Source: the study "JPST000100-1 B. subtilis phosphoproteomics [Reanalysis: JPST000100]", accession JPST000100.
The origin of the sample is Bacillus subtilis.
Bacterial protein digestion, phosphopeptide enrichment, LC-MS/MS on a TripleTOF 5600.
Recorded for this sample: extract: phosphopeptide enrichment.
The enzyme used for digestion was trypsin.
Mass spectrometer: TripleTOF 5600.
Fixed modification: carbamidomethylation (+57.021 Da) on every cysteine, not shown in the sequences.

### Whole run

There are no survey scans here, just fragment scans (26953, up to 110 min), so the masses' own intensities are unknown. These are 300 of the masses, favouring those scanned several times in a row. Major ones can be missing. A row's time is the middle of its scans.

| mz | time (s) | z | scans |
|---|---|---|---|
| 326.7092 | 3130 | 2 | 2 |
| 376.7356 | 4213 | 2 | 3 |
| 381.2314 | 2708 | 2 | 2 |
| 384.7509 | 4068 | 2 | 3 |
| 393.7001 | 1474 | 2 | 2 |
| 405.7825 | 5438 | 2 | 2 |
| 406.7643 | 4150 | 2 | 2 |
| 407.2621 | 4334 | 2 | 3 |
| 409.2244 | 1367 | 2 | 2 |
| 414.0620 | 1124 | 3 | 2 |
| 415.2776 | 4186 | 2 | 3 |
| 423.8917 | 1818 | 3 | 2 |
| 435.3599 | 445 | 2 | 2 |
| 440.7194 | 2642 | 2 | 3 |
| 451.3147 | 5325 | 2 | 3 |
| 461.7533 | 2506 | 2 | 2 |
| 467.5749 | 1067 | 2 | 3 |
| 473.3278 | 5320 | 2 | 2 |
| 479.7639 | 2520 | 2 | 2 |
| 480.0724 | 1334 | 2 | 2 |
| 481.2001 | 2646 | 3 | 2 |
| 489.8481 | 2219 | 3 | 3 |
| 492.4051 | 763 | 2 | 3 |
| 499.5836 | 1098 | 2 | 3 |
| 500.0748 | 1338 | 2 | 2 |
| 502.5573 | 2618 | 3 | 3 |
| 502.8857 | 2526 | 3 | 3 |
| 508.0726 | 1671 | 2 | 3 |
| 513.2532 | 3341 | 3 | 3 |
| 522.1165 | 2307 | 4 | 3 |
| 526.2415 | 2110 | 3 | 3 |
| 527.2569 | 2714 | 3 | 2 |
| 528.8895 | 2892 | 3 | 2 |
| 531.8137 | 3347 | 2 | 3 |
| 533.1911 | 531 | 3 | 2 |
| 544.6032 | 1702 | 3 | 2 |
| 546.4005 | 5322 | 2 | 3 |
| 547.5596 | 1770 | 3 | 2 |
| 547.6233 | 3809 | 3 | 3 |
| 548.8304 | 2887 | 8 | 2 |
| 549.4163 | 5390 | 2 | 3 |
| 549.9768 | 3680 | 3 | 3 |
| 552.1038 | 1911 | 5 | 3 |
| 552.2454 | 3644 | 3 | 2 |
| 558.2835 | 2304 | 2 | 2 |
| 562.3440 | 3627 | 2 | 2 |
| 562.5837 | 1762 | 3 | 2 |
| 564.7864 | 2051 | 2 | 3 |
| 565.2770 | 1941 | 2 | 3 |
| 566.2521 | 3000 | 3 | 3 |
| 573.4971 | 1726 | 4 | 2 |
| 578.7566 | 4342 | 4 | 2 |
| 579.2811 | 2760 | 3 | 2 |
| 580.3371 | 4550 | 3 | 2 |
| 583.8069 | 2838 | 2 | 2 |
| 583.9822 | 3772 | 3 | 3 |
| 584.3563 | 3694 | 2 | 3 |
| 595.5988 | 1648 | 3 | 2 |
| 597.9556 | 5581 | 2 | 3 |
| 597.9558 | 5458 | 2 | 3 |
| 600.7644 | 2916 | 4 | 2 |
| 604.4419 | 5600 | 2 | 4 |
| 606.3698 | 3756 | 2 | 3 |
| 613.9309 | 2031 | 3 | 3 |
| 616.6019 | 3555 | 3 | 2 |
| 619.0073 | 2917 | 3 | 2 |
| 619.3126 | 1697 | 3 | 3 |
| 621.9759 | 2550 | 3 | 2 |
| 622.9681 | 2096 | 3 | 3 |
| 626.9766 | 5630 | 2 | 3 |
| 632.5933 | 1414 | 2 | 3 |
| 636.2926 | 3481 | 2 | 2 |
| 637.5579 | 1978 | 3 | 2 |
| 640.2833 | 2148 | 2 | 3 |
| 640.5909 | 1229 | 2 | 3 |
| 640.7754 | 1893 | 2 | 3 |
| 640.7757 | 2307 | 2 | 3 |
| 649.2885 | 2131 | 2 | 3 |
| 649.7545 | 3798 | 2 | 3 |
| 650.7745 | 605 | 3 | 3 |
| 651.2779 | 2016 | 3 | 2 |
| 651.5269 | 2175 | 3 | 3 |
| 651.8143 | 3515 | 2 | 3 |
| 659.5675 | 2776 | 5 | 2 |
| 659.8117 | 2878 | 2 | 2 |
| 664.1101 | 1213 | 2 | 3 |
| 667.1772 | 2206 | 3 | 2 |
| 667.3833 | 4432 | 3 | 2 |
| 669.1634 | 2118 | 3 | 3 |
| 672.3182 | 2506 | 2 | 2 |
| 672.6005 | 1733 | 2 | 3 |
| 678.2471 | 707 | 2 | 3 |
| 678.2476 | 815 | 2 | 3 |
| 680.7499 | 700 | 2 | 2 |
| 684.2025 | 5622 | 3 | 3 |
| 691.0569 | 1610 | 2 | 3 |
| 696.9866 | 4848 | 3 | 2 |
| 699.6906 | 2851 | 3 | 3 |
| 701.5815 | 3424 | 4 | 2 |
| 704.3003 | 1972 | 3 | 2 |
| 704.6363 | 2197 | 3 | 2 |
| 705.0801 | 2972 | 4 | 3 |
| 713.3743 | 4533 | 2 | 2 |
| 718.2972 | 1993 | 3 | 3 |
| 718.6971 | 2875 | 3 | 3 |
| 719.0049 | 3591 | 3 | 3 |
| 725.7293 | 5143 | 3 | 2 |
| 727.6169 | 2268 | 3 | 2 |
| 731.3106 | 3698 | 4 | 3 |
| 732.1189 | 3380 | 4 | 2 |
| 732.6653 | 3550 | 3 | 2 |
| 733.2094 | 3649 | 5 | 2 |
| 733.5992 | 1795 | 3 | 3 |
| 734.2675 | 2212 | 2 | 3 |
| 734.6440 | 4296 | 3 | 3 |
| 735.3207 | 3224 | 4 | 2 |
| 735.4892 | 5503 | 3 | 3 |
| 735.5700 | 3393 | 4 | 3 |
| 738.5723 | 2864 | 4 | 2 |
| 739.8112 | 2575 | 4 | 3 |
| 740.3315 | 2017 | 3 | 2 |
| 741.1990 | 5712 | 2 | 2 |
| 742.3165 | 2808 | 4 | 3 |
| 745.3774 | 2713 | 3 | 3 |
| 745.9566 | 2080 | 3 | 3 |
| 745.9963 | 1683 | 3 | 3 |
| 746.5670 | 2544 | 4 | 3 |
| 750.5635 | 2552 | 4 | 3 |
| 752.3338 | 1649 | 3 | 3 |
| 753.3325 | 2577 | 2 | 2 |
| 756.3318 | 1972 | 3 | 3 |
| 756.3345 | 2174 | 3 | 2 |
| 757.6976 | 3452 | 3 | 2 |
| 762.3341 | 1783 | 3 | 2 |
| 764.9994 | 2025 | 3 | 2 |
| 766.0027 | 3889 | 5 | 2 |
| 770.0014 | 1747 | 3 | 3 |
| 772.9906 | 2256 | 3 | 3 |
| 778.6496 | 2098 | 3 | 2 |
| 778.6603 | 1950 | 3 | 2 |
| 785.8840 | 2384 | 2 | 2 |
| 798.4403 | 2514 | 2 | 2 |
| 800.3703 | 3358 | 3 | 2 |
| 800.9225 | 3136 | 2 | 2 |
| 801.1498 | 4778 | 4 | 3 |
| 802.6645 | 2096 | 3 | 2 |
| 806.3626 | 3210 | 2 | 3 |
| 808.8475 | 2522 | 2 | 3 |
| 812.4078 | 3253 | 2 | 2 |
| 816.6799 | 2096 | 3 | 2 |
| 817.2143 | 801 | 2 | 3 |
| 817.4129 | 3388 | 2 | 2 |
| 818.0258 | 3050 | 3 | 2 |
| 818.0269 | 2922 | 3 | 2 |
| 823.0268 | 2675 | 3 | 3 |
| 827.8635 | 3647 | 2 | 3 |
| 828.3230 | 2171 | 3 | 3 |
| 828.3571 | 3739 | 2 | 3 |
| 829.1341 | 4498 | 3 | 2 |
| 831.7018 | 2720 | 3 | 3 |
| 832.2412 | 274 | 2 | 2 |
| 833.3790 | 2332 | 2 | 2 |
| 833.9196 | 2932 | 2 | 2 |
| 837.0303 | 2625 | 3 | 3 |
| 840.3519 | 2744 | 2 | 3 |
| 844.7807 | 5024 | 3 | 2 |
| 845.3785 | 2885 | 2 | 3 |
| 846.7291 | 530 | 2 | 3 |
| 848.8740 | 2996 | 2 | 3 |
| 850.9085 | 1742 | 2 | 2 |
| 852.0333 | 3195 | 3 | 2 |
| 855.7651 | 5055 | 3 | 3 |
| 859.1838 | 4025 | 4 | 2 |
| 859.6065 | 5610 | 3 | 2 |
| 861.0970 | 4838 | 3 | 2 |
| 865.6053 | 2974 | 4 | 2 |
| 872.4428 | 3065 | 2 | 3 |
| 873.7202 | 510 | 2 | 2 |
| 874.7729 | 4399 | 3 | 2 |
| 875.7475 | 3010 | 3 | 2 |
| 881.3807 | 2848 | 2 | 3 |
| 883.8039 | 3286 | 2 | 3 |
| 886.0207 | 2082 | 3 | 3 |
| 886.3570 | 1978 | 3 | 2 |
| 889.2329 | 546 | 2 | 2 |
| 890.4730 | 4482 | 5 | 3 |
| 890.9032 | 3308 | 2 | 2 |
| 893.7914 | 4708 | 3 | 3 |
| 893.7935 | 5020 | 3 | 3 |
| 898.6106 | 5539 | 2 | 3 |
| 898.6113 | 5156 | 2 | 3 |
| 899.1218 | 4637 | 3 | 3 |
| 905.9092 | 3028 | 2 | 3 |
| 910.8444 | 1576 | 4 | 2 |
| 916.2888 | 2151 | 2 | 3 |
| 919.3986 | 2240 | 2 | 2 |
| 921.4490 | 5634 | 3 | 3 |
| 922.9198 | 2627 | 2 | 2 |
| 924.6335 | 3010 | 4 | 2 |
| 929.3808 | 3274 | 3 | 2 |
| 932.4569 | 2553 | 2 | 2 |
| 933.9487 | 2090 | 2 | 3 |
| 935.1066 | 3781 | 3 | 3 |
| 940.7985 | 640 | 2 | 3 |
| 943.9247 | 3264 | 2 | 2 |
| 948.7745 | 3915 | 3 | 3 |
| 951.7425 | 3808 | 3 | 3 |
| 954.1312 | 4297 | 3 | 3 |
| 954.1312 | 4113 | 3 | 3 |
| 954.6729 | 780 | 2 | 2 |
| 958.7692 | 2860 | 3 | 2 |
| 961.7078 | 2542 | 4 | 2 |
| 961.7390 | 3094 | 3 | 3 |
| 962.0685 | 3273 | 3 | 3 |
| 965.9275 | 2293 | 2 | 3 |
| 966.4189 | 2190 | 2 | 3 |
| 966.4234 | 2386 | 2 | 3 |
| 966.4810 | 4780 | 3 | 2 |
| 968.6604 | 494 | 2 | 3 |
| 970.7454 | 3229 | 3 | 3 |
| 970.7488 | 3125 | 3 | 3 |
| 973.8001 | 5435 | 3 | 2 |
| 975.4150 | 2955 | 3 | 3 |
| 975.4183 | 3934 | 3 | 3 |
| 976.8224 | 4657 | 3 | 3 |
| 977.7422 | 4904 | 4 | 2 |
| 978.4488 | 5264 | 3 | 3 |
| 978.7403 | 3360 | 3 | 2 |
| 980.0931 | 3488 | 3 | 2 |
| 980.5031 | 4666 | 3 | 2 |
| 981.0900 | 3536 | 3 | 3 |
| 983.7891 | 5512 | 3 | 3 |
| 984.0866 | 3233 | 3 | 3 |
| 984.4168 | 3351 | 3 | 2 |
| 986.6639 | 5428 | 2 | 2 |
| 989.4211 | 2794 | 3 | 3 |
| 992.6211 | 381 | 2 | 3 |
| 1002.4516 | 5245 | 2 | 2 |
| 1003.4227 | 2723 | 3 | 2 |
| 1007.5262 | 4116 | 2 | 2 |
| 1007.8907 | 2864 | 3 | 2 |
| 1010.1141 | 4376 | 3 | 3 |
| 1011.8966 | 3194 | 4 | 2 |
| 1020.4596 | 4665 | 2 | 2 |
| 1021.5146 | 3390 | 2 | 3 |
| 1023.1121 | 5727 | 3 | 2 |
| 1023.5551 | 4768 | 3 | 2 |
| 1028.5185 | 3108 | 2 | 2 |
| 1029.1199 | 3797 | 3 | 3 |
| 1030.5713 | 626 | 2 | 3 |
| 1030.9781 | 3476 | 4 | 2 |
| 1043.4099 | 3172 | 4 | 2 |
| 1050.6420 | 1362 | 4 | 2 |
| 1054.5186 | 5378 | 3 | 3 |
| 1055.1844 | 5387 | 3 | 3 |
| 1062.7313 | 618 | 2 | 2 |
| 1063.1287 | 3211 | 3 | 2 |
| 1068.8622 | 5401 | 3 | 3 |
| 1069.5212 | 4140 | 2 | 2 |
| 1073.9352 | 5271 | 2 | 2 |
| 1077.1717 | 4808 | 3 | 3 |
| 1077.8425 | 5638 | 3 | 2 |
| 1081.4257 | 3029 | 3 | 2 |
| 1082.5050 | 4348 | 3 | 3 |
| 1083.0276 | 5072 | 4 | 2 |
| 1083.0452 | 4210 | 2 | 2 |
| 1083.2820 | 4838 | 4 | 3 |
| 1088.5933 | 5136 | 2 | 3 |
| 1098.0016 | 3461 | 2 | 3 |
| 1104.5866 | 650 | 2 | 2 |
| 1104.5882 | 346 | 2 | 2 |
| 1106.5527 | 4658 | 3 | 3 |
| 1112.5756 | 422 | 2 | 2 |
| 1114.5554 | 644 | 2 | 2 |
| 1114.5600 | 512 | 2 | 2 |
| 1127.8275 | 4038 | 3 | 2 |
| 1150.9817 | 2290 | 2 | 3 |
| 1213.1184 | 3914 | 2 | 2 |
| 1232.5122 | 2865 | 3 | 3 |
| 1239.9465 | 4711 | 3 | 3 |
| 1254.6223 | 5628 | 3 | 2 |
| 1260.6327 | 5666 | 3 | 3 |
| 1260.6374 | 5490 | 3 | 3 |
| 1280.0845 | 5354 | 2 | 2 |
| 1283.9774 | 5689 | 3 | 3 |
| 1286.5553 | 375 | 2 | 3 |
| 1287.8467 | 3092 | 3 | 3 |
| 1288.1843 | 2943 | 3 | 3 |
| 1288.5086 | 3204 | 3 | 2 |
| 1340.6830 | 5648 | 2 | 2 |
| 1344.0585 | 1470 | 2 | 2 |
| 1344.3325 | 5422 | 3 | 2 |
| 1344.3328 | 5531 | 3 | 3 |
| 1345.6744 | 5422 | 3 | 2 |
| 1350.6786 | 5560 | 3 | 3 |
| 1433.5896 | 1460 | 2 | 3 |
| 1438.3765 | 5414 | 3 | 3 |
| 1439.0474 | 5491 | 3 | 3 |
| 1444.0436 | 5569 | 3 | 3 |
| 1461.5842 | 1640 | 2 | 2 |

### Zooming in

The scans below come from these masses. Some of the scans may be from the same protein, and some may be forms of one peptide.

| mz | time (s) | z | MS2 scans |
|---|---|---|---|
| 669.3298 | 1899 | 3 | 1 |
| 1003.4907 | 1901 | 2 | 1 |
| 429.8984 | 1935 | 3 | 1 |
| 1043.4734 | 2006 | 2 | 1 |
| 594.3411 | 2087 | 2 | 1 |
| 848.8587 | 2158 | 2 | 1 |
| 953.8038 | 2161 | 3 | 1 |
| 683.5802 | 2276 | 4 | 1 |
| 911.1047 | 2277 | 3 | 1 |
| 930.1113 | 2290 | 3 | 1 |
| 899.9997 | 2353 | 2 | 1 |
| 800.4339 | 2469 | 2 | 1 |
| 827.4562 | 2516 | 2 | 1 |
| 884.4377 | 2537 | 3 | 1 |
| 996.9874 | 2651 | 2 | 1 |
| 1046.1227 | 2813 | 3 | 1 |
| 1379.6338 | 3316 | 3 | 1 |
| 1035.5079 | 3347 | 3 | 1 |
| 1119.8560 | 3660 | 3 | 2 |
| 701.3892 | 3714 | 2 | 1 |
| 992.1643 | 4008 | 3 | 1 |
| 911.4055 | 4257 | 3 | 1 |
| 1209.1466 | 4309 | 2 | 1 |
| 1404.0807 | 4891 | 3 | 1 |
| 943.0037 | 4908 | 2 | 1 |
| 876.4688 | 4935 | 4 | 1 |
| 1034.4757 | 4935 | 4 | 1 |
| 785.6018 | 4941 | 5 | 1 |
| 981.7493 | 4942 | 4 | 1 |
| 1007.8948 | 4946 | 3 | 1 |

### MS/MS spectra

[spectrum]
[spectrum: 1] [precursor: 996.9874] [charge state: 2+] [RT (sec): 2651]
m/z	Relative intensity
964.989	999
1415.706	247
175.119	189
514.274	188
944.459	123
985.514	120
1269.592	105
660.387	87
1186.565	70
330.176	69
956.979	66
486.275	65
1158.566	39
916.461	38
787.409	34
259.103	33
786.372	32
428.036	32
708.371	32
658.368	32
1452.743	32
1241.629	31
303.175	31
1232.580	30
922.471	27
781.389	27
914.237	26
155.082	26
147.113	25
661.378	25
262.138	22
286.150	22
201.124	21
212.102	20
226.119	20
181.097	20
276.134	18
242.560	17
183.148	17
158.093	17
Best candidate: SGGGVRPGFEGGQM(ox)PLFQR
ID confidence: 90%
Competing matches: none in contention
Protein: Large ribosomal subunit protein uL15 (rplO, P19946)
Fragment assignments: precursor-CH4SO++ = 964.99; y13-CH4SO = 1415.71; y1 = 175.12; b6 = 514.27; b10 = 944.46; b14-CH4SO = 1269.59; y5 = 660.39; b13 = 1186.57; a6 = 486.28; a13 = 1158.57; a10 = 916.46; b4 = 259.10; y2 = 303.18; y2-NH3 = 286.15; y1-NH3 = 158.09

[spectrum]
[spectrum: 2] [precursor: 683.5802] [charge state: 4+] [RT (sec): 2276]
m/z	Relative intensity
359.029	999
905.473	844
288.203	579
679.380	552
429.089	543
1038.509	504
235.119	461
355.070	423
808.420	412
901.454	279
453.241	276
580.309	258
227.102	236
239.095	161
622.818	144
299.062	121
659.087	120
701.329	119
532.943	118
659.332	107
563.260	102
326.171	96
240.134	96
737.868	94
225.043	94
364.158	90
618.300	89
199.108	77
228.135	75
Best candidate: LNVYRGS(ph)EHPHEAQKPEVYELR
ID confidence: 90%
Competing matches: none in contention
Protein: Large ribosomal subunit protein uL13 (rplM, P70974)
Fragment assignments: y7 = 905.47; y2 = 288.20; y5 = 679.38; b9-H3PO4 = 1038.51; HP internal = 235.12; y6 = 808.42; b8-H3PO4 = 901.45; y7++ = 453.24; y4 = 580.31; PE internal = 227.10; precursor-H3PO4++++ = 659.09; b12-H3PO4++ = 701.33; precursor-H3PO4++++ isotope = 659.33; PHEAQ internal = 563.26; PEV internal = 326.17; PE-CO internal = 199.11; b2 = 228.14

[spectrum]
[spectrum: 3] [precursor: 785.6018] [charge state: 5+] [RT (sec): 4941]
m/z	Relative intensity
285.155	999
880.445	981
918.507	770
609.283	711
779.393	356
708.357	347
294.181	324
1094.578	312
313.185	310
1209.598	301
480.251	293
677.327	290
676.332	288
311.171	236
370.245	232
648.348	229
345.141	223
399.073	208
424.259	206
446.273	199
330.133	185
Best candidate: GINLAPSKYEAWFITTAHTEQDIKDTLTAVEDAFK
ID confidence: 90%
Competing matches: none in contention
Protein: Glutamate-1-semialdehyde 2,1-aminomutase 2 (gsaB, P71084)
Fragment assignments: b3 = 285.16; y8 = 880.45; y5 = 609.28; y7 = 779.39; y6 = 708.36; y2 = 294.18; y10 = 1094.58; PSK internal = 313.19; y11 = 1209.60; y4 = 480.25; PSKYEA internal = 676.33

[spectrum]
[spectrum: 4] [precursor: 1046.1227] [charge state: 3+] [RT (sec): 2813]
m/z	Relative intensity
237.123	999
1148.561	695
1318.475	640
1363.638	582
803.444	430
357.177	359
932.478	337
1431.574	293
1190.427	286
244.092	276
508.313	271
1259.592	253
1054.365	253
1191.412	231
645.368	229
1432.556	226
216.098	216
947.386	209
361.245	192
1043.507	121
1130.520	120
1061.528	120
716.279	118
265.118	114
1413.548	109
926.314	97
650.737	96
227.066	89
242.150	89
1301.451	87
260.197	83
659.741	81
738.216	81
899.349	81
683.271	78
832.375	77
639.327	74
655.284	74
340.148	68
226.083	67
Best candidate: TYGTGTHNDY(ph)QLQDVSQSEEGTHFTIK
ID confidence: 90%
Competing matches: TY(ph)GTGTHNDYQLQDVSQSEEGTHFTIK - 5%
The fragments leave the site open.
Protein: UDP-N-acetylmuramoyl-tripeptide--D-alanyl-D-alanine ligase (murF, P96613)
Fragment assignments, assuming the first: a2 = 237.12; y10 = 1148.56; b11 = 1318.48; y12 = 1363.64; y7 = 803.44; LQD internal = 357.18; y8 = 932.48; b12 = 1431.57; b10 = 1190.43; QD internal = 244.09; y4 = 508.31; y11-NH3 = 1259.59; y5 = 645.37; SQ internal = 216.10; b9 = 947.39; y3 = 361.25; y9-H2O = 1043.51; y9 = 1061.53; b12++ = 716.28; b2 = 265.12; b12-H2O = 1413.55; b11-H2O++ = 650.74; QL internal = 242.15; b11-NH3 = 1301.45; y2 = 260.20; b11++ = 659.74

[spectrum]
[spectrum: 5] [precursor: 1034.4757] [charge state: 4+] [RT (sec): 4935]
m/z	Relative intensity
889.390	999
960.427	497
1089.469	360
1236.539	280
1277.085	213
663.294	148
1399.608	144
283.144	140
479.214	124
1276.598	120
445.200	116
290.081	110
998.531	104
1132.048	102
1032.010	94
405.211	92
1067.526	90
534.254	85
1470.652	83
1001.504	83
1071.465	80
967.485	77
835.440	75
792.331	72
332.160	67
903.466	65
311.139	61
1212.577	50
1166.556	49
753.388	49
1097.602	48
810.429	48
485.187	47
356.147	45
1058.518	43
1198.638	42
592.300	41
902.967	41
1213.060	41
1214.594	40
Best candidate: TTFEIKDGETVQRIWEEAECEIAYFEAPEEETER
ID confidence: 99%
Competing matches: none in contention
Protein: Surfactin synthase subunit 1 (srfAA, P27206)
Fragment assignments: y7 = 889.39; y8 = 960.43; y9 = 1089.47; y10 = 1236.54; y5 = 663.29; y11 = 1399.61; YF-CO internal = 283.14; b4 = 479.21; b21++ = 1276.60; y7++ = 445.20; EC internal = 290.08; b19++ = 1132.05; b17++ = 1032.01; y3 = 405.21; b18++ = 1067.53; y4 = 534.25; y12 = 1470.65; y9-H2O = 1071.47; b16++ = 967.49; y6 = 792.33; b3-H2O = 332.16; b15++ isotope = 903.47; YF internal = 311.14; b13++ = 753.39; PEEE internal = 485.19; PEE internal = 356.15; b18-H2O++ = 1058.52; b5 = 592.30; b15++ = 902.97

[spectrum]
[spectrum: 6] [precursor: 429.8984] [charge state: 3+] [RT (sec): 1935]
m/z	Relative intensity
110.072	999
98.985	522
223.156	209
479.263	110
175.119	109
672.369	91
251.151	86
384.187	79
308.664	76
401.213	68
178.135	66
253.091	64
Best candidate: HLIDHGTLPER
ID confidence: 99%
Competing matches: none in contention
Protein: ATP-dependent zinc metalloprotease FtsH (ftsH, P37476)
Fragment assignments: Imm-H = 110.07; a2 = 223.16; b4 = 479.26; y1 = 175.12; y6 = 672.37; b2 = 251.15; y3-NH3 = 384.19; b5++ = 308.66; y3 = 401.21; DH internal = 253.09

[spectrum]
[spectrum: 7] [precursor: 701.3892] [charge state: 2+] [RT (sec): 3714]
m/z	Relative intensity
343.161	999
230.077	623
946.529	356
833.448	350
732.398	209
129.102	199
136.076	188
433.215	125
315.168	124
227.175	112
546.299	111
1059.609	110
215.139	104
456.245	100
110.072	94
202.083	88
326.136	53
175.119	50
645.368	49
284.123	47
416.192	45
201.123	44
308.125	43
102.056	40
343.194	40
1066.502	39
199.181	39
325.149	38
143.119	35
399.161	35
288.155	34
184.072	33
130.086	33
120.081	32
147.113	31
Best candidate: NDLLITSVLSGNR
ID confidence: 99%
Competing matches: none in contention
Protein: Aconitate hydratase A (citB, P09339)
Fragment assignments: b3 = 343.16; b2 = 230.08; y9 = 946.53; y8 = 833.45; y7 = 732.40; y4 = 433.22; a3 = 315.17; LL internal = 227.18; y5 = 546.30; y10 = 1059.61; IT internal = 215.14; b4 = 456.25; a2 = 202.08; b3-NH3 = 326.14; y1 = 175.12; y6 = 645.37; y4-NH3 = 416.19; LS internal = 201.12; LL-CO internal = 199.18; b3-H2O = 325.15; TSV internal = 288.16

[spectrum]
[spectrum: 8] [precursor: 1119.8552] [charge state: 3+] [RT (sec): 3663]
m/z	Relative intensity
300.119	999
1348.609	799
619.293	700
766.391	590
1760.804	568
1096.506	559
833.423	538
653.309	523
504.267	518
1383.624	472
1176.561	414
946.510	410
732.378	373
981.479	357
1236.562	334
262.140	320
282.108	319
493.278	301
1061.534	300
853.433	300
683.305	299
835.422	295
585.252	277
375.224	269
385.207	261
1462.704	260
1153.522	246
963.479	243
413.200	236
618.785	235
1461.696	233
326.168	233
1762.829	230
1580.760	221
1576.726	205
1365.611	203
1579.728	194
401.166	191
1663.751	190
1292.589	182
Best candidate: IIEHCLSQDGTELTPSDLGDDDLTLDELDK
ID confidence: 99%
Competing matches: none in contention
Protein: Surfactin synthase subunit 1 (srfAA, P27206)
Fragment assignments: PSD internal = 300.12; y12 = 1348.61; y5 = 619.29; b6 = 766.39; y16 = 1760.80; b9 = 1096.51; y7 = 833.42; b5 = 653.31; y4 = 504.27; b12 = 1383.62; y10 = 1176.56; y8 = 946.51; y6 = 732.38; b8 = 981.48; b11-H2O = 1236.56; y2 = 262.14; PSD-H2O internal = 282.11; b4 = 493.28; y9 = 1061.53; b7 = 853.43; b12-H2O++ = 683.31; b7-H2O = 835.42; PSDLGD internal = 585.25; y3 = 375.22; y13 isotope = 1462.70; b10 = 1153.52; b8-H2O = 963.48; PSDL internal = 413.20; b11-H2O++ = 618.79; y13 = 1461.70; y14 = 1576.73; b12-H2O = 1365.61; b14-H2O = 1579.73; TPSD internal = 401.17; y15 = 1663.75

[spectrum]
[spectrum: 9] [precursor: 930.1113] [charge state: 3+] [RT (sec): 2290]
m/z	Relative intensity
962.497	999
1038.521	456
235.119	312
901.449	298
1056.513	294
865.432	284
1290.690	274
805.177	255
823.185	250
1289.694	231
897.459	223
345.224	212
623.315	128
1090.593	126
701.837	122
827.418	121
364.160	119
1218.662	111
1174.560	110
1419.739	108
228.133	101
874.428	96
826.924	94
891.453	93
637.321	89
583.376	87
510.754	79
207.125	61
Against scan 2, the neutral mass is about 57.02 Da heavier. Shared peaks include that scan's b2. Moved by the same mass: that scan's y2 to 345.22 (y3 here), y4 to 637.32 (y5 here), y6 to 865.43 (y7 here), y7 to 962.50 (y8 here).
Best candidate: LNVYRGS(ph)EHPHEAQKPEVYELRG
ID confidence: 90%
Competing matches: none in contention
Protein: Large ribosomal subunit protein uL13 (rplM, P70974)
Fragment assignments: y8 = 962.50; b9-H3PO4 = 1038.52; HP internal = 235.12; b8-H3PO4 = 901.45; y7 = 865.43; y11 isotope = 1290.69; y11 = 1289.69; precursor-H3PO4+++ = 897.46; y3 = 345.22; y9 = 1090.59; EHP internal = 364.16; y10 = 1218.66; b2 = 228.13; y14++ = 826.92; y5 = 637.32; HP-CO internal = 207.13

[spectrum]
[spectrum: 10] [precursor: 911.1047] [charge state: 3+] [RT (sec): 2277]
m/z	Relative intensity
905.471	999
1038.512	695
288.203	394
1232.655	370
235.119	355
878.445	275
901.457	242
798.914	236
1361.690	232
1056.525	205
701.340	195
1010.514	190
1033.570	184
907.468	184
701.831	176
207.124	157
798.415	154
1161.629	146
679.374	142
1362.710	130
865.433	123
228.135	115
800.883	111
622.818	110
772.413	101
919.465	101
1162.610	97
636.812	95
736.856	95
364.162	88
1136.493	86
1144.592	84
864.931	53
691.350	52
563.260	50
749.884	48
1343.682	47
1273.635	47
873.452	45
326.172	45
The same neutral mass as scan 2, in a different charge state and at about the same time. Shared peaks include scan 2's b2, y2, y5 and y7.
Best candidate: LNVYRGS(ph)EHPHEAQKPEVYELR
ID confidence: 99%
Competing matches: none in contention
Protein: Large ribosomal subunit protein uL13 (rplM, P70974)
Fragment assignments: y7 = 905.47; b9-H3PO4 = 1038.51; y2 = 288.20; y10 = 1232.66; HP internal = 235.12; precursor-H3PO4+++ = 878.45; b8-H3PO4 = 901.46; y13++ isotope = 798.91; y11 = 1361.69; b12-H3PO4++ = 701.34; y8 = 1033.57; HP-CO internal = 207.12; y13++ = 798.42; y9 = 1161.63; y5 = 679.37; b2 = 228.14; b14-H3PO4++ = 800.88; b7-H3PO4 = 772.41; b11-H3PO4++ = 636.81; b13-H3PO4++ = 736.86; EHP internal = 364.16; b9 = 1136.49; y9-NH3 = 1144.59; b15-H3PO4++ = 864.93; PHEAQK internal = 691.35; PHEAQ internal = 563.26; y12++ = 749.88; y11-H2O = 1343.68; PEV internal = 326.17

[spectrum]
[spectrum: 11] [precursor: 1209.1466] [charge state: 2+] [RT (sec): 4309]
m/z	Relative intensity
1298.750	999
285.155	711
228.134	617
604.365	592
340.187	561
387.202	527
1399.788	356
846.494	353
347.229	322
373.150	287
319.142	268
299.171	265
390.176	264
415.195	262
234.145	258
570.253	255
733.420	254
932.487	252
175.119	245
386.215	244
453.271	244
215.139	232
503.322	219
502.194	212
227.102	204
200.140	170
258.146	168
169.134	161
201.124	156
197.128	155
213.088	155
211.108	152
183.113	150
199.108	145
Best candidate: LNGFAEGTEVTPELLLETGVISK
ID confidence: 90%
Competing matches: none in contention
Protein: Large ribosomal subunit protein uL15 (rplO, P19946)
Fragment assignments: y12 = 1298.75; b3 = 285.16; b2 = 228.13; y6 = 604.37; PEL internal = 340.19; y13 = 1399.79; y8 = 846.49; y3 = 347.23; NGF internal = 319.14; NGFA internal = 390.18; b4-NH3 = 415.20; y2 = 234.15; PELL internal = 453.27; y5 = 503.32; PE internal = 227.10; a2 = 200.14; TGV internal = 258.15; VT internal = 201.12; b2-NH3 = 211.11; VT-H2O internal = 183.11; TP internal = 199.11

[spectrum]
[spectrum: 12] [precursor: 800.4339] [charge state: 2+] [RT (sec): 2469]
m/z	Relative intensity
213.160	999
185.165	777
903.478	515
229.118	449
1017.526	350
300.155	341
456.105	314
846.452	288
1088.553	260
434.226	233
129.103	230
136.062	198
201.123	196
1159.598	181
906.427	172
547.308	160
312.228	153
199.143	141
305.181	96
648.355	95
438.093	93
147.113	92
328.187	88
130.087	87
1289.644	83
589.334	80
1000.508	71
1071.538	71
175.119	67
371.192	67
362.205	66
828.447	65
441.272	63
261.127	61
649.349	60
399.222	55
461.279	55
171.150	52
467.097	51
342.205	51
Best candidate: IVVEAANGPTTLEGTK
ID confidence: 99%
Competing matches: none in contention
Protein: Cryptic catabolic NAD-specific glutamate dehydrogenase GudB (gudB, P50735)
Fragment assignments: b2 = 213.16; a2 = 185.17; y9 = 903.48; VE internal = 229.12; y10 = 1017.53; VEA internal = 300.16; y8 = 846.45; y11 = 1088.55; y4 = 434.23; y1-H2O = 129.10; VE-CO internal = 201.12; y12 = 1159.60; y5 = 547.31; b3 = 312.23; VV internal = 199.14; y3 = 305.18; y6 = 648.36; y1 = 147.11; VVE internal = 328.19; y1-NH3 = 130.09; y10-NH3 = 1000.51; y11-NH3 = 1071.54; VEAA internal = 371.19; y8-H2O = 828.45; b4 = 441.27; VVEA internal = 399.22; VV-CO internal = 171.15

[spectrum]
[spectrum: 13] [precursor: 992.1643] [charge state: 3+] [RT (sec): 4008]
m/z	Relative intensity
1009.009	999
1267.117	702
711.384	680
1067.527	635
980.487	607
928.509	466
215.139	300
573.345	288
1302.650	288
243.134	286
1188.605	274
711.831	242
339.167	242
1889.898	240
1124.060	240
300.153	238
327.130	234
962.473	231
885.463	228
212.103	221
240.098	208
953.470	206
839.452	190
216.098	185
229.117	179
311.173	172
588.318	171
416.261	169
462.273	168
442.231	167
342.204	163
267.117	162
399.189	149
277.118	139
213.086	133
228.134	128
Best candidate: GLEAASAQLEVIQIEGQAADYEDRIER
ID confidence: 90%
Competing matches: none in contention
Protein: Surfactin synthase subunit 1 (srfAA, P27206)
Fragment assignments: y22++ = 1267.12; y18++ = 1067.53; y7 = 980.49; y4 = 573.35; y23++ = 1302.65; y12++ = 711.83; y19++ = 1124.06; b3 = 300.15; y7-H2O = 962.47; y16++ = 953.47; b5 = 442.23; LEV internal = 342.20

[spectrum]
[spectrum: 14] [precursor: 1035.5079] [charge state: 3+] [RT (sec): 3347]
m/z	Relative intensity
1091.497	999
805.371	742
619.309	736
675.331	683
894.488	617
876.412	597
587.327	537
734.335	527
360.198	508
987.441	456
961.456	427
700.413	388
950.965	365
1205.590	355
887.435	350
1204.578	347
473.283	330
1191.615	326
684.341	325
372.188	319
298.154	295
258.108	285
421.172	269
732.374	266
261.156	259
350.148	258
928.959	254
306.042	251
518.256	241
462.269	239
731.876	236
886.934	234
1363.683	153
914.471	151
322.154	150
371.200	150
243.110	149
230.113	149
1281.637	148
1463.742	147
Best candidate: KWTQELQHTQSIYEQISQAADTEQNK
ID confidence: 90%
Competing matches: none in contention
Protein: tRNA (adenine(22)-N(1))-methyltransferase (trmK, P54471)
Fragment assignments: y10 = 1091.50; y7 = 805.37; y5 = 619.31; b11-H2O++ = 675.33; y8 = 876.41; y6 = 734.34; y9-NH3 = 987.44; b15++ = 950.97; y11 isotope = 1205.59; b14++ isotope = 887.44; y11 = 1204.58; b11++ = 684.34; y3-NH3 = 372.19; b2-NH3 = 298.15; QE internal = 258.11; YEQ internal = 421.17; b12-NH3++ = 732.37; y2 = 261.16; y4 = 518.26; b12-H2O++ = 731.88; b14++ = 886.93; b7 = 914.47; QN internal = 243.11; TQ internal = 230.11; b12-NH3 = 1463.74

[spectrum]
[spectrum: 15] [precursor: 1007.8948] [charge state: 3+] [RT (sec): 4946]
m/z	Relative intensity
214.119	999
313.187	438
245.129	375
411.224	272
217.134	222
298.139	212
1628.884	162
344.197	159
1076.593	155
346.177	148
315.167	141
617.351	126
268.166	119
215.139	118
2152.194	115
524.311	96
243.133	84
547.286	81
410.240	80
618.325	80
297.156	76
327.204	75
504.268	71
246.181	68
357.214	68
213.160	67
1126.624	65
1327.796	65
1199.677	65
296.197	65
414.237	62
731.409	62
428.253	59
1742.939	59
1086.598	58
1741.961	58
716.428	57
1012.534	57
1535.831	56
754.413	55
Best candidate: VNVLTPFVPAELIGEDKIEQLVLEEVK
ID confidence: 90%
Competing matches: none in contention
Protein: Ferredoxin--NADP reductase 2 (yumC, O05268)
Fragment assignments: b2 = 214.12; b3 = 313.19; PF internal = 245.13; PAEL internal = 411.22; PF-CO internal = 217.13; PAE internal = 298.14; y14 = 1628.88; PFV internal = 344.20; y19++ = 1076.59; TPF internal = 346.18; y5 = 617.35; VPA internal = 268.17; LT internal = 215.14; y19 = 2152.19; PAELI internal = 524.31; EL internal = 243.13; NVL internal = 327.20; y4 = 504.27; y2 = 246.18; y3-H2O = 357.21; VL internal = 213.16; y11 = 1327.80; y10 = 1199.68; NVLT internal = 428.25; y9 = 1086.60; y15 = 1741.96; y6 = 716.43; b7-NH3 = 754.41

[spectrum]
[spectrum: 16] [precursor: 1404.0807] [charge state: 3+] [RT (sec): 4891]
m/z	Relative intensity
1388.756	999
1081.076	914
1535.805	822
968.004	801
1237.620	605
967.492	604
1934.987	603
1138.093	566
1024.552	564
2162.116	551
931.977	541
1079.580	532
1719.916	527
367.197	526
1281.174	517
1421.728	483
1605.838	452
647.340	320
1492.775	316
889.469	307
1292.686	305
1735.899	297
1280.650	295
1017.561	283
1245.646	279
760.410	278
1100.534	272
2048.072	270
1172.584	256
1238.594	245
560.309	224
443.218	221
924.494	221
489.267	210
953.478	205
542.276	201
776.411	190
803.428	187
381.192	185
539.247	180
Best candidate: LAEEVTSLVHGREALEQAINISQALFSGNIKELSAQDVK isolated at M+2
ID confidence: 50%
Competing matches: LAEEVTSLVHGREALEQAIN(deam)ISQALFSGNIKELSAQDVK isolated at M+1 - 45%
A deamidated peptide is hard to tell from a heavier isotope of the unmodified one.
Protein: Tyrosine--tRNA ligase 1 (tyrS1, P22326)
Fragment assignments, assuming the first: y13 = 1388.76; b20++ = 1081.08; y14 = 1535.81; y18++ = 968.00; b18++ = 967.49; y18 = 1934.99; y21++ = 1138.09; y19++ = 1024.55; y20 = 2162.12; b17++ = 931.98; b10 = 1079.58; y16 = 1719.92; b13 = 1421.73; b15 = 1605.84; y6 = 647.34; b14 = 1492.78; y8 = 889.47; b12 = 1292.69; b24++ = 1280.65; y9 = 1017.56; y7 = 760.41; y19 = 2048.07; b22-NH3++ = 1172.58; y5 = 560.31; b4 = 443.22; y17++ = 924.49; y4 = 489.27; b5 = 542.28; b15++ = 803.43

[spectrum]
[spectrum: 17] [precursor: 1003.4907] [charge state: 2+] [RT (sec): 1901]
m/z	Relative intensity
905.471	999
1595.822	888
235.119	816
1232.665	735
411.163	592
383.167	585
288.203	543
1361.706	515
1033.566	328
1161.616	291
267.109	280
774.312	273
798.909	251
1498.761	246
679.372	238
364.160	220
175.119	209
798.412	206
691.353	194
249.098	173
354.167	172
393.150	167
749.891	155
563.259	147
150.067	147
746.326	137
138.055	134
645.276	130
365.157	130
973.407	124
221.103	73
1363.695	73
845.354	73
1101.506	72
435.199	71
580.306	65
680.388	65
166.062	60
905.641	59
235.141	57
Against scan 2, the neutral mass is about 725.32 Da lighter. The peaks in common include scan 2's y2, y4, y5 and y7.
Best candidate: GSEHPHEAQKPEVYELR
ID confidence: 99%
Competing matches: none in contention
Protein: Large ribosomal subunit protein uL13 (rplM, P70974)
Fragment assignments: y7 = 905.47; y13 = 1595.82; HP internal = 235.12; y10 = 1232.67; b4 = 411.16; a4 = 383.17; y2 = 288.20; y11 = 1361.71; y8 = 1033.57; y9 = 1161.62; EH internal = 267.11; b7 = 774.31; y13++ isotope = 798.91; y12 = 1498.76; y5 = 679.37; EHP internal = 364.16; y1 = 175.12; y13++ = 798.41; PHEAQK internal = 691.35; EH-H2O internal = 249.10; b4-H2O = 393.15; y12++ = 749.89; PHEAQ internal = 563.26; a7 = 746.33; b6 = 645.28; b9 = 973.41; b8 = 845.35; b10 = 1101.51; PHEA internal = 435.20; y4 = 580.31

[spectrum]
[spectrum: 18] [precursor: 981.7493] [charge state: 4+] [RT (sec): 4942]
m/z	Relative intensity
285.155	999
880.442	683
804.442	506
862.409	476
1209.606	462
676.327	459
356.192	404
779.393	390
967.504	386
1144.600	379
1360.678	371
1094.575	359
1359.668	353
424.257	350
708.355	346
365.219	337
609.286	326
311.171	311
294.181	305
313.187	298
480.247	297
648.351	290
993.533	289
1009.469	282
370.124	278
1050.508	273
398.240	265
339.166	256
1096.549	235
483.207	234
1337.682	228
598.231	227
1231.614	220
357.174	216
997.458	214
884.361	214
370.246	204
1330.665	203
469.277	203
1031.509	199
Same neutral mass as scan 3, in a different charge state and at about the same time. The peaks in common include scan 3's y2, y4, y5, y6, y7, y8, y10 and y11.
Best candidate: GINLAPSKYEAWFITTAHTEQDIKDTLTAVEDAFK
ID confidence: 90%
Competing matches: none in contention
Protein: Glutamate-1-semialdehyde 2,1-aminomutase 2 (gsaB, P71084)
Fragment assignments: b3 = 285.16; y8 = 880.44; y11 = 1209.61; PSKYEA internal = 676.33; y7 = 779.39; b11 = 1144.60; y10 = 1094.58; y6 = 708.36; y3 = 365.22; y5 = 609.29; y2 = 294.18; PSK internal = 313.19; y4 = 480.25; y9 = 993.53; b4 = 398.24; y12 = 1337.68; a4 = 370.25; b12 = 1330.67; b5 = 469.28

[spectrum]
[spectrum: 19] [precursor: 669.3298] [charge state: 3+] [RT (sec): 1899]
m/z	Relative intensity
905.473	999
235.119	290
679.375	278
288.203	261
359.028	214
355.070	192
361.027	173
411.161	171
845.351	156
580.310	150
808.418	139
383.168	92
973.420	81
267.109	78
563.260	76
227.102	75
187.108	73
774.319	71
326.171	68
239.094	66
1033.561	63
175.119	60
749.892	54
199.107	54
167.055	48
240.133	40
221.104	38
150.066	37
Same neutral mass as scan 17, in a different charge state and at about the same time. Shared peaks include that scan's b9, y1, y2, y4, y5, y7, y8 and y12++.
Best candidate: GSEHPHEAQKPEVYELR
ID confidence: 99%
Competing matches: none in contention
Protein: Large ribosomal subunit protein uL13 (rplM, P70974)
Fragment assignments: y7 = 905.47; HP internal = 235.12; y5 = 679.38; y2 = 288.20; b4 = 411.16; b8 = 845.35; y4 = 580.31; y6 = 808.42; a4 = 383.17; b9 = 973.42; EH internal = 267.11; PHEAQ internal = 563.26; PE internal = 227.10; b7 = 774.32; PEV internal = 326.17; y8 = 1033.56; y1 = 175.12; y12++ = 749.89; PE-CO internal = 199.11

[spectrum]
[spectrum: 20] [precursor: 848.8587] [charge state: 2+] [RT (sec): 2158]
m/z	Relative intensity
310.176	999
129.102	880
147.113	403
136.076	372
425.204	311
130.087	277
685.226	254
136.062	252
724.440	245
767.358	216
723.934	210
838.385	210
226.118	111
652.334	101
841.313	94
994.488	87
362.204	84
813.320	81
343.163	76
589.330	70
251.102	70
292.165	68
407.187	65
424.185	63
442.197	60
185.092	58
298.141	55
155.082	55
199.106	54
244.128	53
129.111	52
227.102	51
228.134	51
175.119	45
Best candidate: ESDKY(ph)GVADNIDYK
ID confidence: 60%
Competing matches: ES(ph)DKYGVADNIDYK - 40%
The fragments leave the site open.
Protein: Sublancin immunity protein SunI (sunI, O31989)
Fragment assignments, assuming the first: y2 = 310.18; y1-H2O = 129.10; y1 = 147.11; Imm-Y = 136.08; y3 = 425.20; y1-NH3 = 130.09; b5-H2O = 685.23; y6 = 767.36; y5 = 652.33; b7-H2O = 841.31; y9 = 994.49; DNI internal = 343.16; y2-H2O = 292.17; b4-H2O = 442.20; DK internal = 244.13; NI internal = 228.13

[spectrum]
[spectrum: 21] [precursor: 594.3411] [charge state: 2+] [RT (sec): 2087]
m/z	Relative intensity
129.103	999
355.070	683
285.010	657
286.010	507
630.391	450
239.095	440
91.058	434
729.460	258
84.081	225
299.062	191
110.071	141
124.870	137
Best candidate: DSGAKVLLTQR
ID confidence: 60%
Competing matches: none in contention
Protein: Surfactin synthase subunit 1 (srfAA, P27206), if the peptide is right
Fragment assignments: y5 = 630.39; y6 = 729.46; Imm-K-NH3 = 84.08

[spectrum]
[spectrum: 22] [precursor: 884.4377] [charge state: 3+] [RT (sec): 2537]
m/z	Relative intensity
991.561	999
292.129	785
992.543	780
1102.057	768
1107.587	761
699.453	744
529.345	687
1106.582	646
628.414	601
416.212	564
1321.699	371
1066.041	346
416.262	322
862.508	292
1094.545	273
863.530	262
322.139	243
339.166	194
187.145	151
Best candidate: SAYQAMQERHQSKDEYAVIAIGR
ID confidence: 90%
Competing matches: none in contention
Protein: ATP synthase gamma chain (atpG, P37810)
Fragment assignments: y9 = 991.56; YQ internal = 292.13; y10 isotope = 1107.59; y7 = 699.45; y5 = 529.35; y10 = 1106.58; y6 = 628.41; y12 = 1321.70; y18++ = 1066.04; y4 = 416.26; y8 = 862.51; b3 = 322.14

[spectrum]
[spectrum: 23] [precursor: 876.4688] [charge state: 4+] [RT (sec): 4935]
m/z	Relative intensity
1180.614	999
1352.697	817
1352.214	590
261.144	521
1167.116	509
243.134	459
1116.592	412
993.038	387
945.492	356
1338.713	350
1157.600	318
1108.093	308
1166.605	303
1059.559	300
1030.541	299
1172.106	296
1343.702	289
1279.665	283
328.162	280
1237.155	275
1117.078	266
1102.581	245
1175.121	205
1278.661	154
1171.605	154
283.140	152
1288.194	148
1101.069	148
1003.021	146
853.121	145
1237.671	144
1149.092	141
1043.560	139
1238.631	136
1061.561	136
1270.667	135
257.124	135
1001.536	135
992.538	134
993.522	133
Best candidate: ELIDSLSLSYNRARQAAITQEITEIVGGAAALE
ID confidence: 60%
Competing matches: none in contention
Protein: ATP synthase gamma chain (atpG, P37810), if the peptide is right
Fragment assignments: b21++ = 1180.61; y2 = 261.14; b2 = 243.13; y11 = 1030.54; b21-NH3++ = 1172.11; b22++ = 1237.16; b21-H2O++ = 1171.61; GGAA internal = 257.12; b18++ = 1001.54; b18-H2O++ = 992.54

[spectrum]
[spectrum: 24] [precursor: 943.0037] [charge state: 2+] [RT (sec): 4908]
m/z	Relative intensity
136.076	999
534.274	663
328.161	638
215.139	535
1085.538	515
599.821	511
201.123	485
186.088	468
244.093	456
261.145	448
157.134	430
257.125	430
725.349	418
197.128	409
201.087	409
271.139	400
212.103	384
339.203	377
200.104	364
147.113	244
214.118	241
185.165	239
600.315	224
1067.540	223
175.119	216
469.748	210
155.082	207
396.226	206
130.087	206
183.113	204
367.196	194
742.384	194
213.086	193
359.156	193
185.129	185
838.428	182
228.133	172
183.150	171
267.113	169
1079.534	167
Best candidate: QAAITQEITEIVGGAAALE
ID confidence: 90%
Competing matches: none in contention
Protein: ATP synthase gamma chain (atpG, P37810)
Fragment assignments: b10 = 1085.54; GGA internal = 186.09; y2 = 261.15; GGAA internal = 257.13; b7-NH3 = 725.35; b3 = 271.14; b2 = 200.10; VGG internal = 214.12; b10-H2O = 1067.54; b4-NH3 = 367.20; b7 = 742.38; TQE internal = 359.16; b8-NH3 = 838.43

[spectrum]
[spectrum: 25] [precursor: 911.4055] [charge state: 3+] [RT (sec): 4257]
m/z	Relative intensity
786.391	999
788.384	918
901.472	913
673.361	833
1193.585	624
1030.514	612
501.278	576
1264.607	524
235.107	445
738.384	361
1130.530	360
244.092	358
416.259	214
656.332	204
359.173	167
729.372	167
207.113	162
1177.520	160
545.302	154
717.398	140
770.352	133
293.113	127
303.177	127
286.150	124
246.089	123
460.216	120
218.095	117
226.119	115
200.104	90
Best candidate: DFNNEQNYSDQIAYEIDQEIQR
ID confidence: 90%
Competing matches: none in contention
Protein: ATP-dependent zinc metalloprotease FtsH (ftsH, P37476)
Fragment assignments: y6 = 788.38; y7 = 901.47; y5 = 673.36; y9 = 1193.59; y8 = 1030.51; y10 = 1264.61; a2 = 235.11; NE internal = 244.09; y3 = 416.26; y5-NH3 = 656.33; y4 = 545.30; YE internal = 293.11; y2 = 303.18; y2-NH3 = 286.15

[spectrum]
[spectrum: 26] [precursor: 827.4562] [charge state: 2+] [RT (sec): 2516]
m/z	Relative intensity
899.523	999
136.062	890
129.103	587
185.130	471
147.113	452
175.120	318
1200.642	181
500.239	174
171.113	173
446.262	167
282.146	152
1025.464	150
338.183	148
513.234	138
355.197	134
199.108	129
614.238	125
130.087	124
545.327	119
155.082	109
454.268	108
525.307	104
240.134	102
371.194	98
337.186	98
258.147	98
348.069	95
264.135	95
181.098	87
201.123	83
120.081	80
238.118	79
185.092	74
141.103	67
Best candidate: IAAPTTAEPGTVVAVEK
ID confidence: 90%
Competing matches: none in contention
Protein: Methionyl-tRNA formyltransferase (fmt, P94463)
Fragment assignments: y9 = 899.52; y1-H2O = 129.10; b2 = 185.13; y1 = 147.11; y12 = 1200.64; PTTAE internal = 500.24; y4 = 446.26; PGTV internal = 355.20; y1-NH3 = 130.09; y5 = 545.33; b5 = 454.27; PGTVVA internal = 525.31; AAP internal = 240.13; APTT internal = 371.19; y2-H2O = 258.15

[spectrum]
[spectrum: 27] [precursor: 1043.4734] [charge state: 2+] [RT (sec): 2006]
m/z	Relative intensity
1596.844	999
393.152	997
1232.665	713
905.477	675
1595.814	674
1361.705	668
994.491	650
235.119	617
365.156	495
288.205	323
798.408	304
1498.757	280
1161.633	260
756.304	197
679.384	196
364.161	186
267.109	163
Against scan 19, this peptide measures about 79.96 Da heavier. The peaks in common include scan 19's y2, y5 and y7.
Best candidate: GS(ph)EHPHEAQKPEVYELR
ID confidence: 99%
Competing matches: none in contention
Protein: Large ribosomal subunit protein uL13 (rplM, P70974)
Fragment assignments: b4-H3PO4 = 393.15; y10 = 1232.67; y7 = 905.48; y13 = 1595.81; y11 = 1361.71; precursor-H3PO4++ = 994.49; HP internal = 235.12; y2 = 288.21; y13++ = 798.41; y12 = 1498.76; y9 = 1161.63; b7-H3PO4 = 756.30; y5 = 679.38; EHP internal = 364.16; EH internal = 267.11

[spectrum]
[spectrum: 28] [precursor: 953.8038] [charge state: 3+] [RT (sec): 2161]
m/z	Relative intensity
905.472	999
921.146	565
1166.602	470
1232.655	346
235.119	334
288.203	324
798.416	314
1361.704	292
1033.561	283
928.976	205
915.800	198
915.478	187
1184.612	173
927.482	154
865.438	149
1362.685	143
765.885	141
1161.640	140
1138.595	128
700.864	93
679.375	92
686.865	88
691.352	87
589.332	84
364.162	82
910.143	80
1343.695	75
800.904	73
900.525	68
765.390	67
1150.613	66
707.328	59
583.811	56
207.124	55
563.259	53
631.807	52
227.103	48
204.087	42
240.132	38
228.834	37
Relative to scan 10, this peptide measures about 128.10 Da heavier. Shared peaks include scan 10's y2, y5, y7, y8, y9, y10, y11 and y13++.
Best candidate: KLNVYRGS(ph)EHPHEAQKPEVYELR
ID confidence: 90%
Competing matches: none in contention
Protein: Large ribosomal subunit protein uL13 (rplM, P70974)
Fragment assignments: y7 = 905.47; precursor-H3PO4+++ = 921.15; b10-H3PO4 = 1166.60; y10 = 1232.66; HP internal = 235.12; y2 = 288.20; y13++ = 798.42; y11 = 1361.70; y8 = 1033.56; b16-H3PO4++ = 928.98; y9 = 1161.64; b12-H3PO4++ = 700.86; y5 = 679.38; PHEAQK internal = 691.35; EHP internal = 364.16; y11-H2O = 1343.70; b14-H3PO4++ = 800.90; b13-H3PO4++ = 765.39; b10-H3PO4++ = 583.81; HP-CO internal = 207.12; PHEAQ internal = 563.26; PE internal = 227.10

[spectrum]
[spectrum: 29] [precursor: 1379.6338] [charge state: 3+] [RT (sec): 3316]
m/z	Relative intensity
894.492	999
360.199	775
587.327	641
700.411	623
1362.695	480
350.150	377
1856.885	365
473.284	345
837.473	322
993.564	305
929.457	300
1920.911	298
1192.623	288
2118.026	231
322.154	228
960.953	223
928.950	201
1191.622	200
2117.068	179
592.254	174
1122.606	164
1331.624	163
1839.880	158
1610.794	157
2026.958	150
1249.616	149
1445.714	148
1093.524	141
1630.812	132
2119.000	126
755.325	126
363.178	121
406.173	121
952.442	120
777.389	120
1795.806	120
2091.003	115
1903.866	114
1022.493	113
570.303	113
Best candidate: YWNQYPHQTLTASGEAVGLPEGQM(ox)GNS(ph)EVGHLNIGAGR isolated at M+2
ID confidence: 90%
Competing matches: none in contention
Protein: 2,3-bisphosphoglycerate-independent phosphoglycerate mutase (gpmI, P39773)
Fragment assignments: y9 = 894.49; y4 = 360.20; y6 = 587.33; y7 = 700.41; y14-H3PO4 = 1362.70; b2 = 350.15; y5 = 473.28; y8 = 837.47; y10 = 993.56; y19-H3PO4 = 1920.91; y12-H3PO4 isotope = 1192.62; a2 = 322.15; y19-H3PO4++ = 960.95; y12-H3PO4 = 1191.62; b4 = 592.25; y11 = 1122.61; b10 = 1331.62; b5 = 755.33; PHQ internal = 363.18; NQY internal = 406.17; y21-H3PO4 = 2091.00; y6-NH3 = 570.30

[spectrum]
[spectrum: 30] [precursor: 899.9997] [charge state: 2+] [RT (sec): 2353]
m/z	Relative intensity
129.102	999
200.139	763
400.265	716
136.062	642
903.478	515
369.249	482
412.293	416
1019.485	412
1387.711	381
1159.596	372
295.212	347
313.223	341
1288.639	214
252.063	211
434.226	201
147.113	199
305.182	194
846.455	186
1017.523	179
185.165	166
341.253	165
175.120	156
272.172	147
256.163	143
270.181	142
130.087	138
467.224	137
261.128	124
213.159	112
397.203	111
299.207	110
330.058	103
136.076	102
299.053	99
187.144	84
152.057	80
Compared with scan 12, the neutral mass is about 199.13 Da heavier. Shared peaks include scan 12's y1, y3, y4, y8, y9, y10 and y12. Moved by the same mass: scan 12's b2 to 412.29 (b4 here).
Best candidate: AKIVVEAANGPTTLEGTK
ID confidence: 99%
Competing matches: none in contention
Protein: Cryptic catabolic NAD-specific glutamate dehydrogenase GudB (gudB, P50735)
Fragment assignments: y1-H2O = 129.10; b2 = 200.14; y9 = 903.48; b4 = 412.29; y14 = 1387.71; y12 = 1159.60; b3-H2O = 295.21; b3 = 313.22; y13 = 1288.64; y4 = 434.23; y1 = 147.11; y3 = 305.18; y8 = 846.46; y10 = 1017.52; IV-CO internal = 185.17; KIV internal = 341.25; y1-NH3 = 130.09; IV internal = 213.16

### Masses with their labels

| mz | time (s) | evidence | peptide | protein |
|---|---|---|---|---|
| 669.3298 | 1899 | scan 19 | GSEHPHEAQKPEVYELR | rplM |
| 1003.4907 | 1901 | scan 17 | GSEHPHEAQKPEVYELR | rplM |
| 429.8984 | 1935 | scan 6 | HLIDHGTLPER | ftsH |
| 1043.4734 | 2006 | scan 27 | GS(ph)EHPHEAQKPEVYELR | rplM |
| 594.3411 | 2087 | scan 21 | DSGAKVLLTQR (uncertain) | srfAA, if the peptide is right |
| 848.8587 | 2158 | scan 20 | ESDKY(ph)GVADNIDYK (site uncertain) | sunI |
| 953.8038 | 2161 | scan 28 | KLNVYRGS(ph)EHPHEAQKPEVYELR | rplM |
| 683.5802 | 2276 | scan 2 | LNVYRGS(ph)EHPHEAQKPEVYELR | rplM |
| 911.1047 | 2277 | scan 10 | LNVYRGS(ph)EHPHEAQKPEVYELR | rplM |
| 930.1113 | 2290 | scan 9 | LNVYRGS(ph)EHPHEAQKPEVYELRG | rplM |
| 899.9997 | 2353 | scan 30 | AKIVVEAANGPTTLEGTK | gudB |
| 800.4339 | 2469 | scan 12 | IVVEAANGPTTLEGTK | gudB |
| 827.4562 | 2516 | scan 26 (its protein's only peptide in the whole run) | IAAPTTAEPGTVVAVEK | fmt (rests on one peptide) |
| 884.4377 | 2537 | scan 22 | SAYQAMQERHQSKDEYAVIAIGR | atpG |
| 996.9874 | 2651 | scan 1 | SGGGVRPGFEGGQM(ox)PLFQR | rplO |
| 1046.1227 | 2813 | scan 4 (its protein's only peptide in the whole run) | TYGTGTHNDY(ph)QLQDVSQSEEGTHFTIK (site uncertain) | murF (rests on one peptide) |
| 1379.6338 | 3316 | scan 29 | YWNQYPHQTLTASGEAVGLPEGQM(ox)GNS(ph)EVGHLNIGAGR isolated at M+2 | gpmI |
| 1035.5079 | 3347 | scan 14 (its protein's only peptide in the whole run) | KWTQELQHTQSIYEQISQAADTEQNK | trmK (rests on one peptide) |
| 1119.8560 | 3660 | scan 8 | IIEHCLSQDGTELTPSDLGDDDLTLDELDK | srfAA |
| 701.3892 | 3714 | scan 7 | NDLLITSVLSGNR | citB |
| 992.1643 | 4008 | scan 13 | GLEAASAQLEVIQIEGQAADYEDRIER | srfAA |
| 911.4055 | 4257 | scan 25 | DFNNEQNYSDQIAYEIDQEIQR | ftsH |
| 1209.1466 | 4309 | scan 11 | LNGFAEGTEVTPELLLETGVISK | rplO |
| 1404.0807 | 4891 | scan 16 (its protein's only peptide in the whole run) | LAEEVTSLVHGREALEQAINISQALFSGNIKELSAQDVK isolated at M+2 (uncertain) | tyrS1 (rests on one peptide) |
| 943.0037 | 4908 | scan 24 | QAAITQEITEIVGGAAALE | atpG |
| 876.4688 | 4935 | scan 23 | ELIDSLSLSYNRARQAAITQEITEIVGGAAALE (uncertain) | atpG, if the peptide is right |
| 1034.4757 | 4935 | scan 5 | TTFEIKDGETVQRIWEEAECEIAYFEAPEEETER | srfAA |
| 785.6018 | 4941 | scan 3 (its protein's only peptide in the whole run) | GINLAPSKYEAWFITTAHTEQDIKDTLTAVEDAFK | gsaB (rests on one peptide) |
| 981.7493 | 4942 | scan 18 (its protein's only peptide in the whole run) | GINLAPSKYEAWFITTAHTEQDIKDTLTAVEDAFK | gsaB (rests on one peptide) |
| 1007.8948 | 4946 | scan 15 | VNVLTPFVPAELIGEDKIEQLVLEEVK | yumC |

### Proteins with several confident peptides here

- Scans 1 and 11: 2 peptides of Large ribosomal subunit protein uL15 (rplO, P19946). These scans cover residues 42-60 and 82-104 of its 146 residues.
- Scans 2, 9, 10, 17, 19, 27 and 28: 4 peptides of Large ribosomal subunit protein uL13 (rplM, P70974). These scans cover residues 122-145 of its 145 residues.
- Scans 5, 8 and 13: 3 peptides of Surfactin synthase subunit 1 (srfAA, P27206). These scans cover residues 2156-2189, 3193-3219 and 3553-3582 of its 3587 residues. Scan 21 may belong here too.
- Scans 6 and 25: 2 peptides of ATP-dependent zinc metalloprotease FtsH (ftsH, P37476). These scans cover residues 538-559 and 599-609 of its 637 residues.
- Scans 12 and 30: 2 peptides of Cryptic catabolic NAD-specific glutamate dehydrogenase GudB (gudB, P50735). These scans cover residues 321-338 of its 427 residues.
- Scans 22 and 24: 2 peptides of ATP synthase gamma chain (atpG, P37810). These scans cover residues 98-120 and 269-287 of its 287 residues. Scan 23 may belong here too.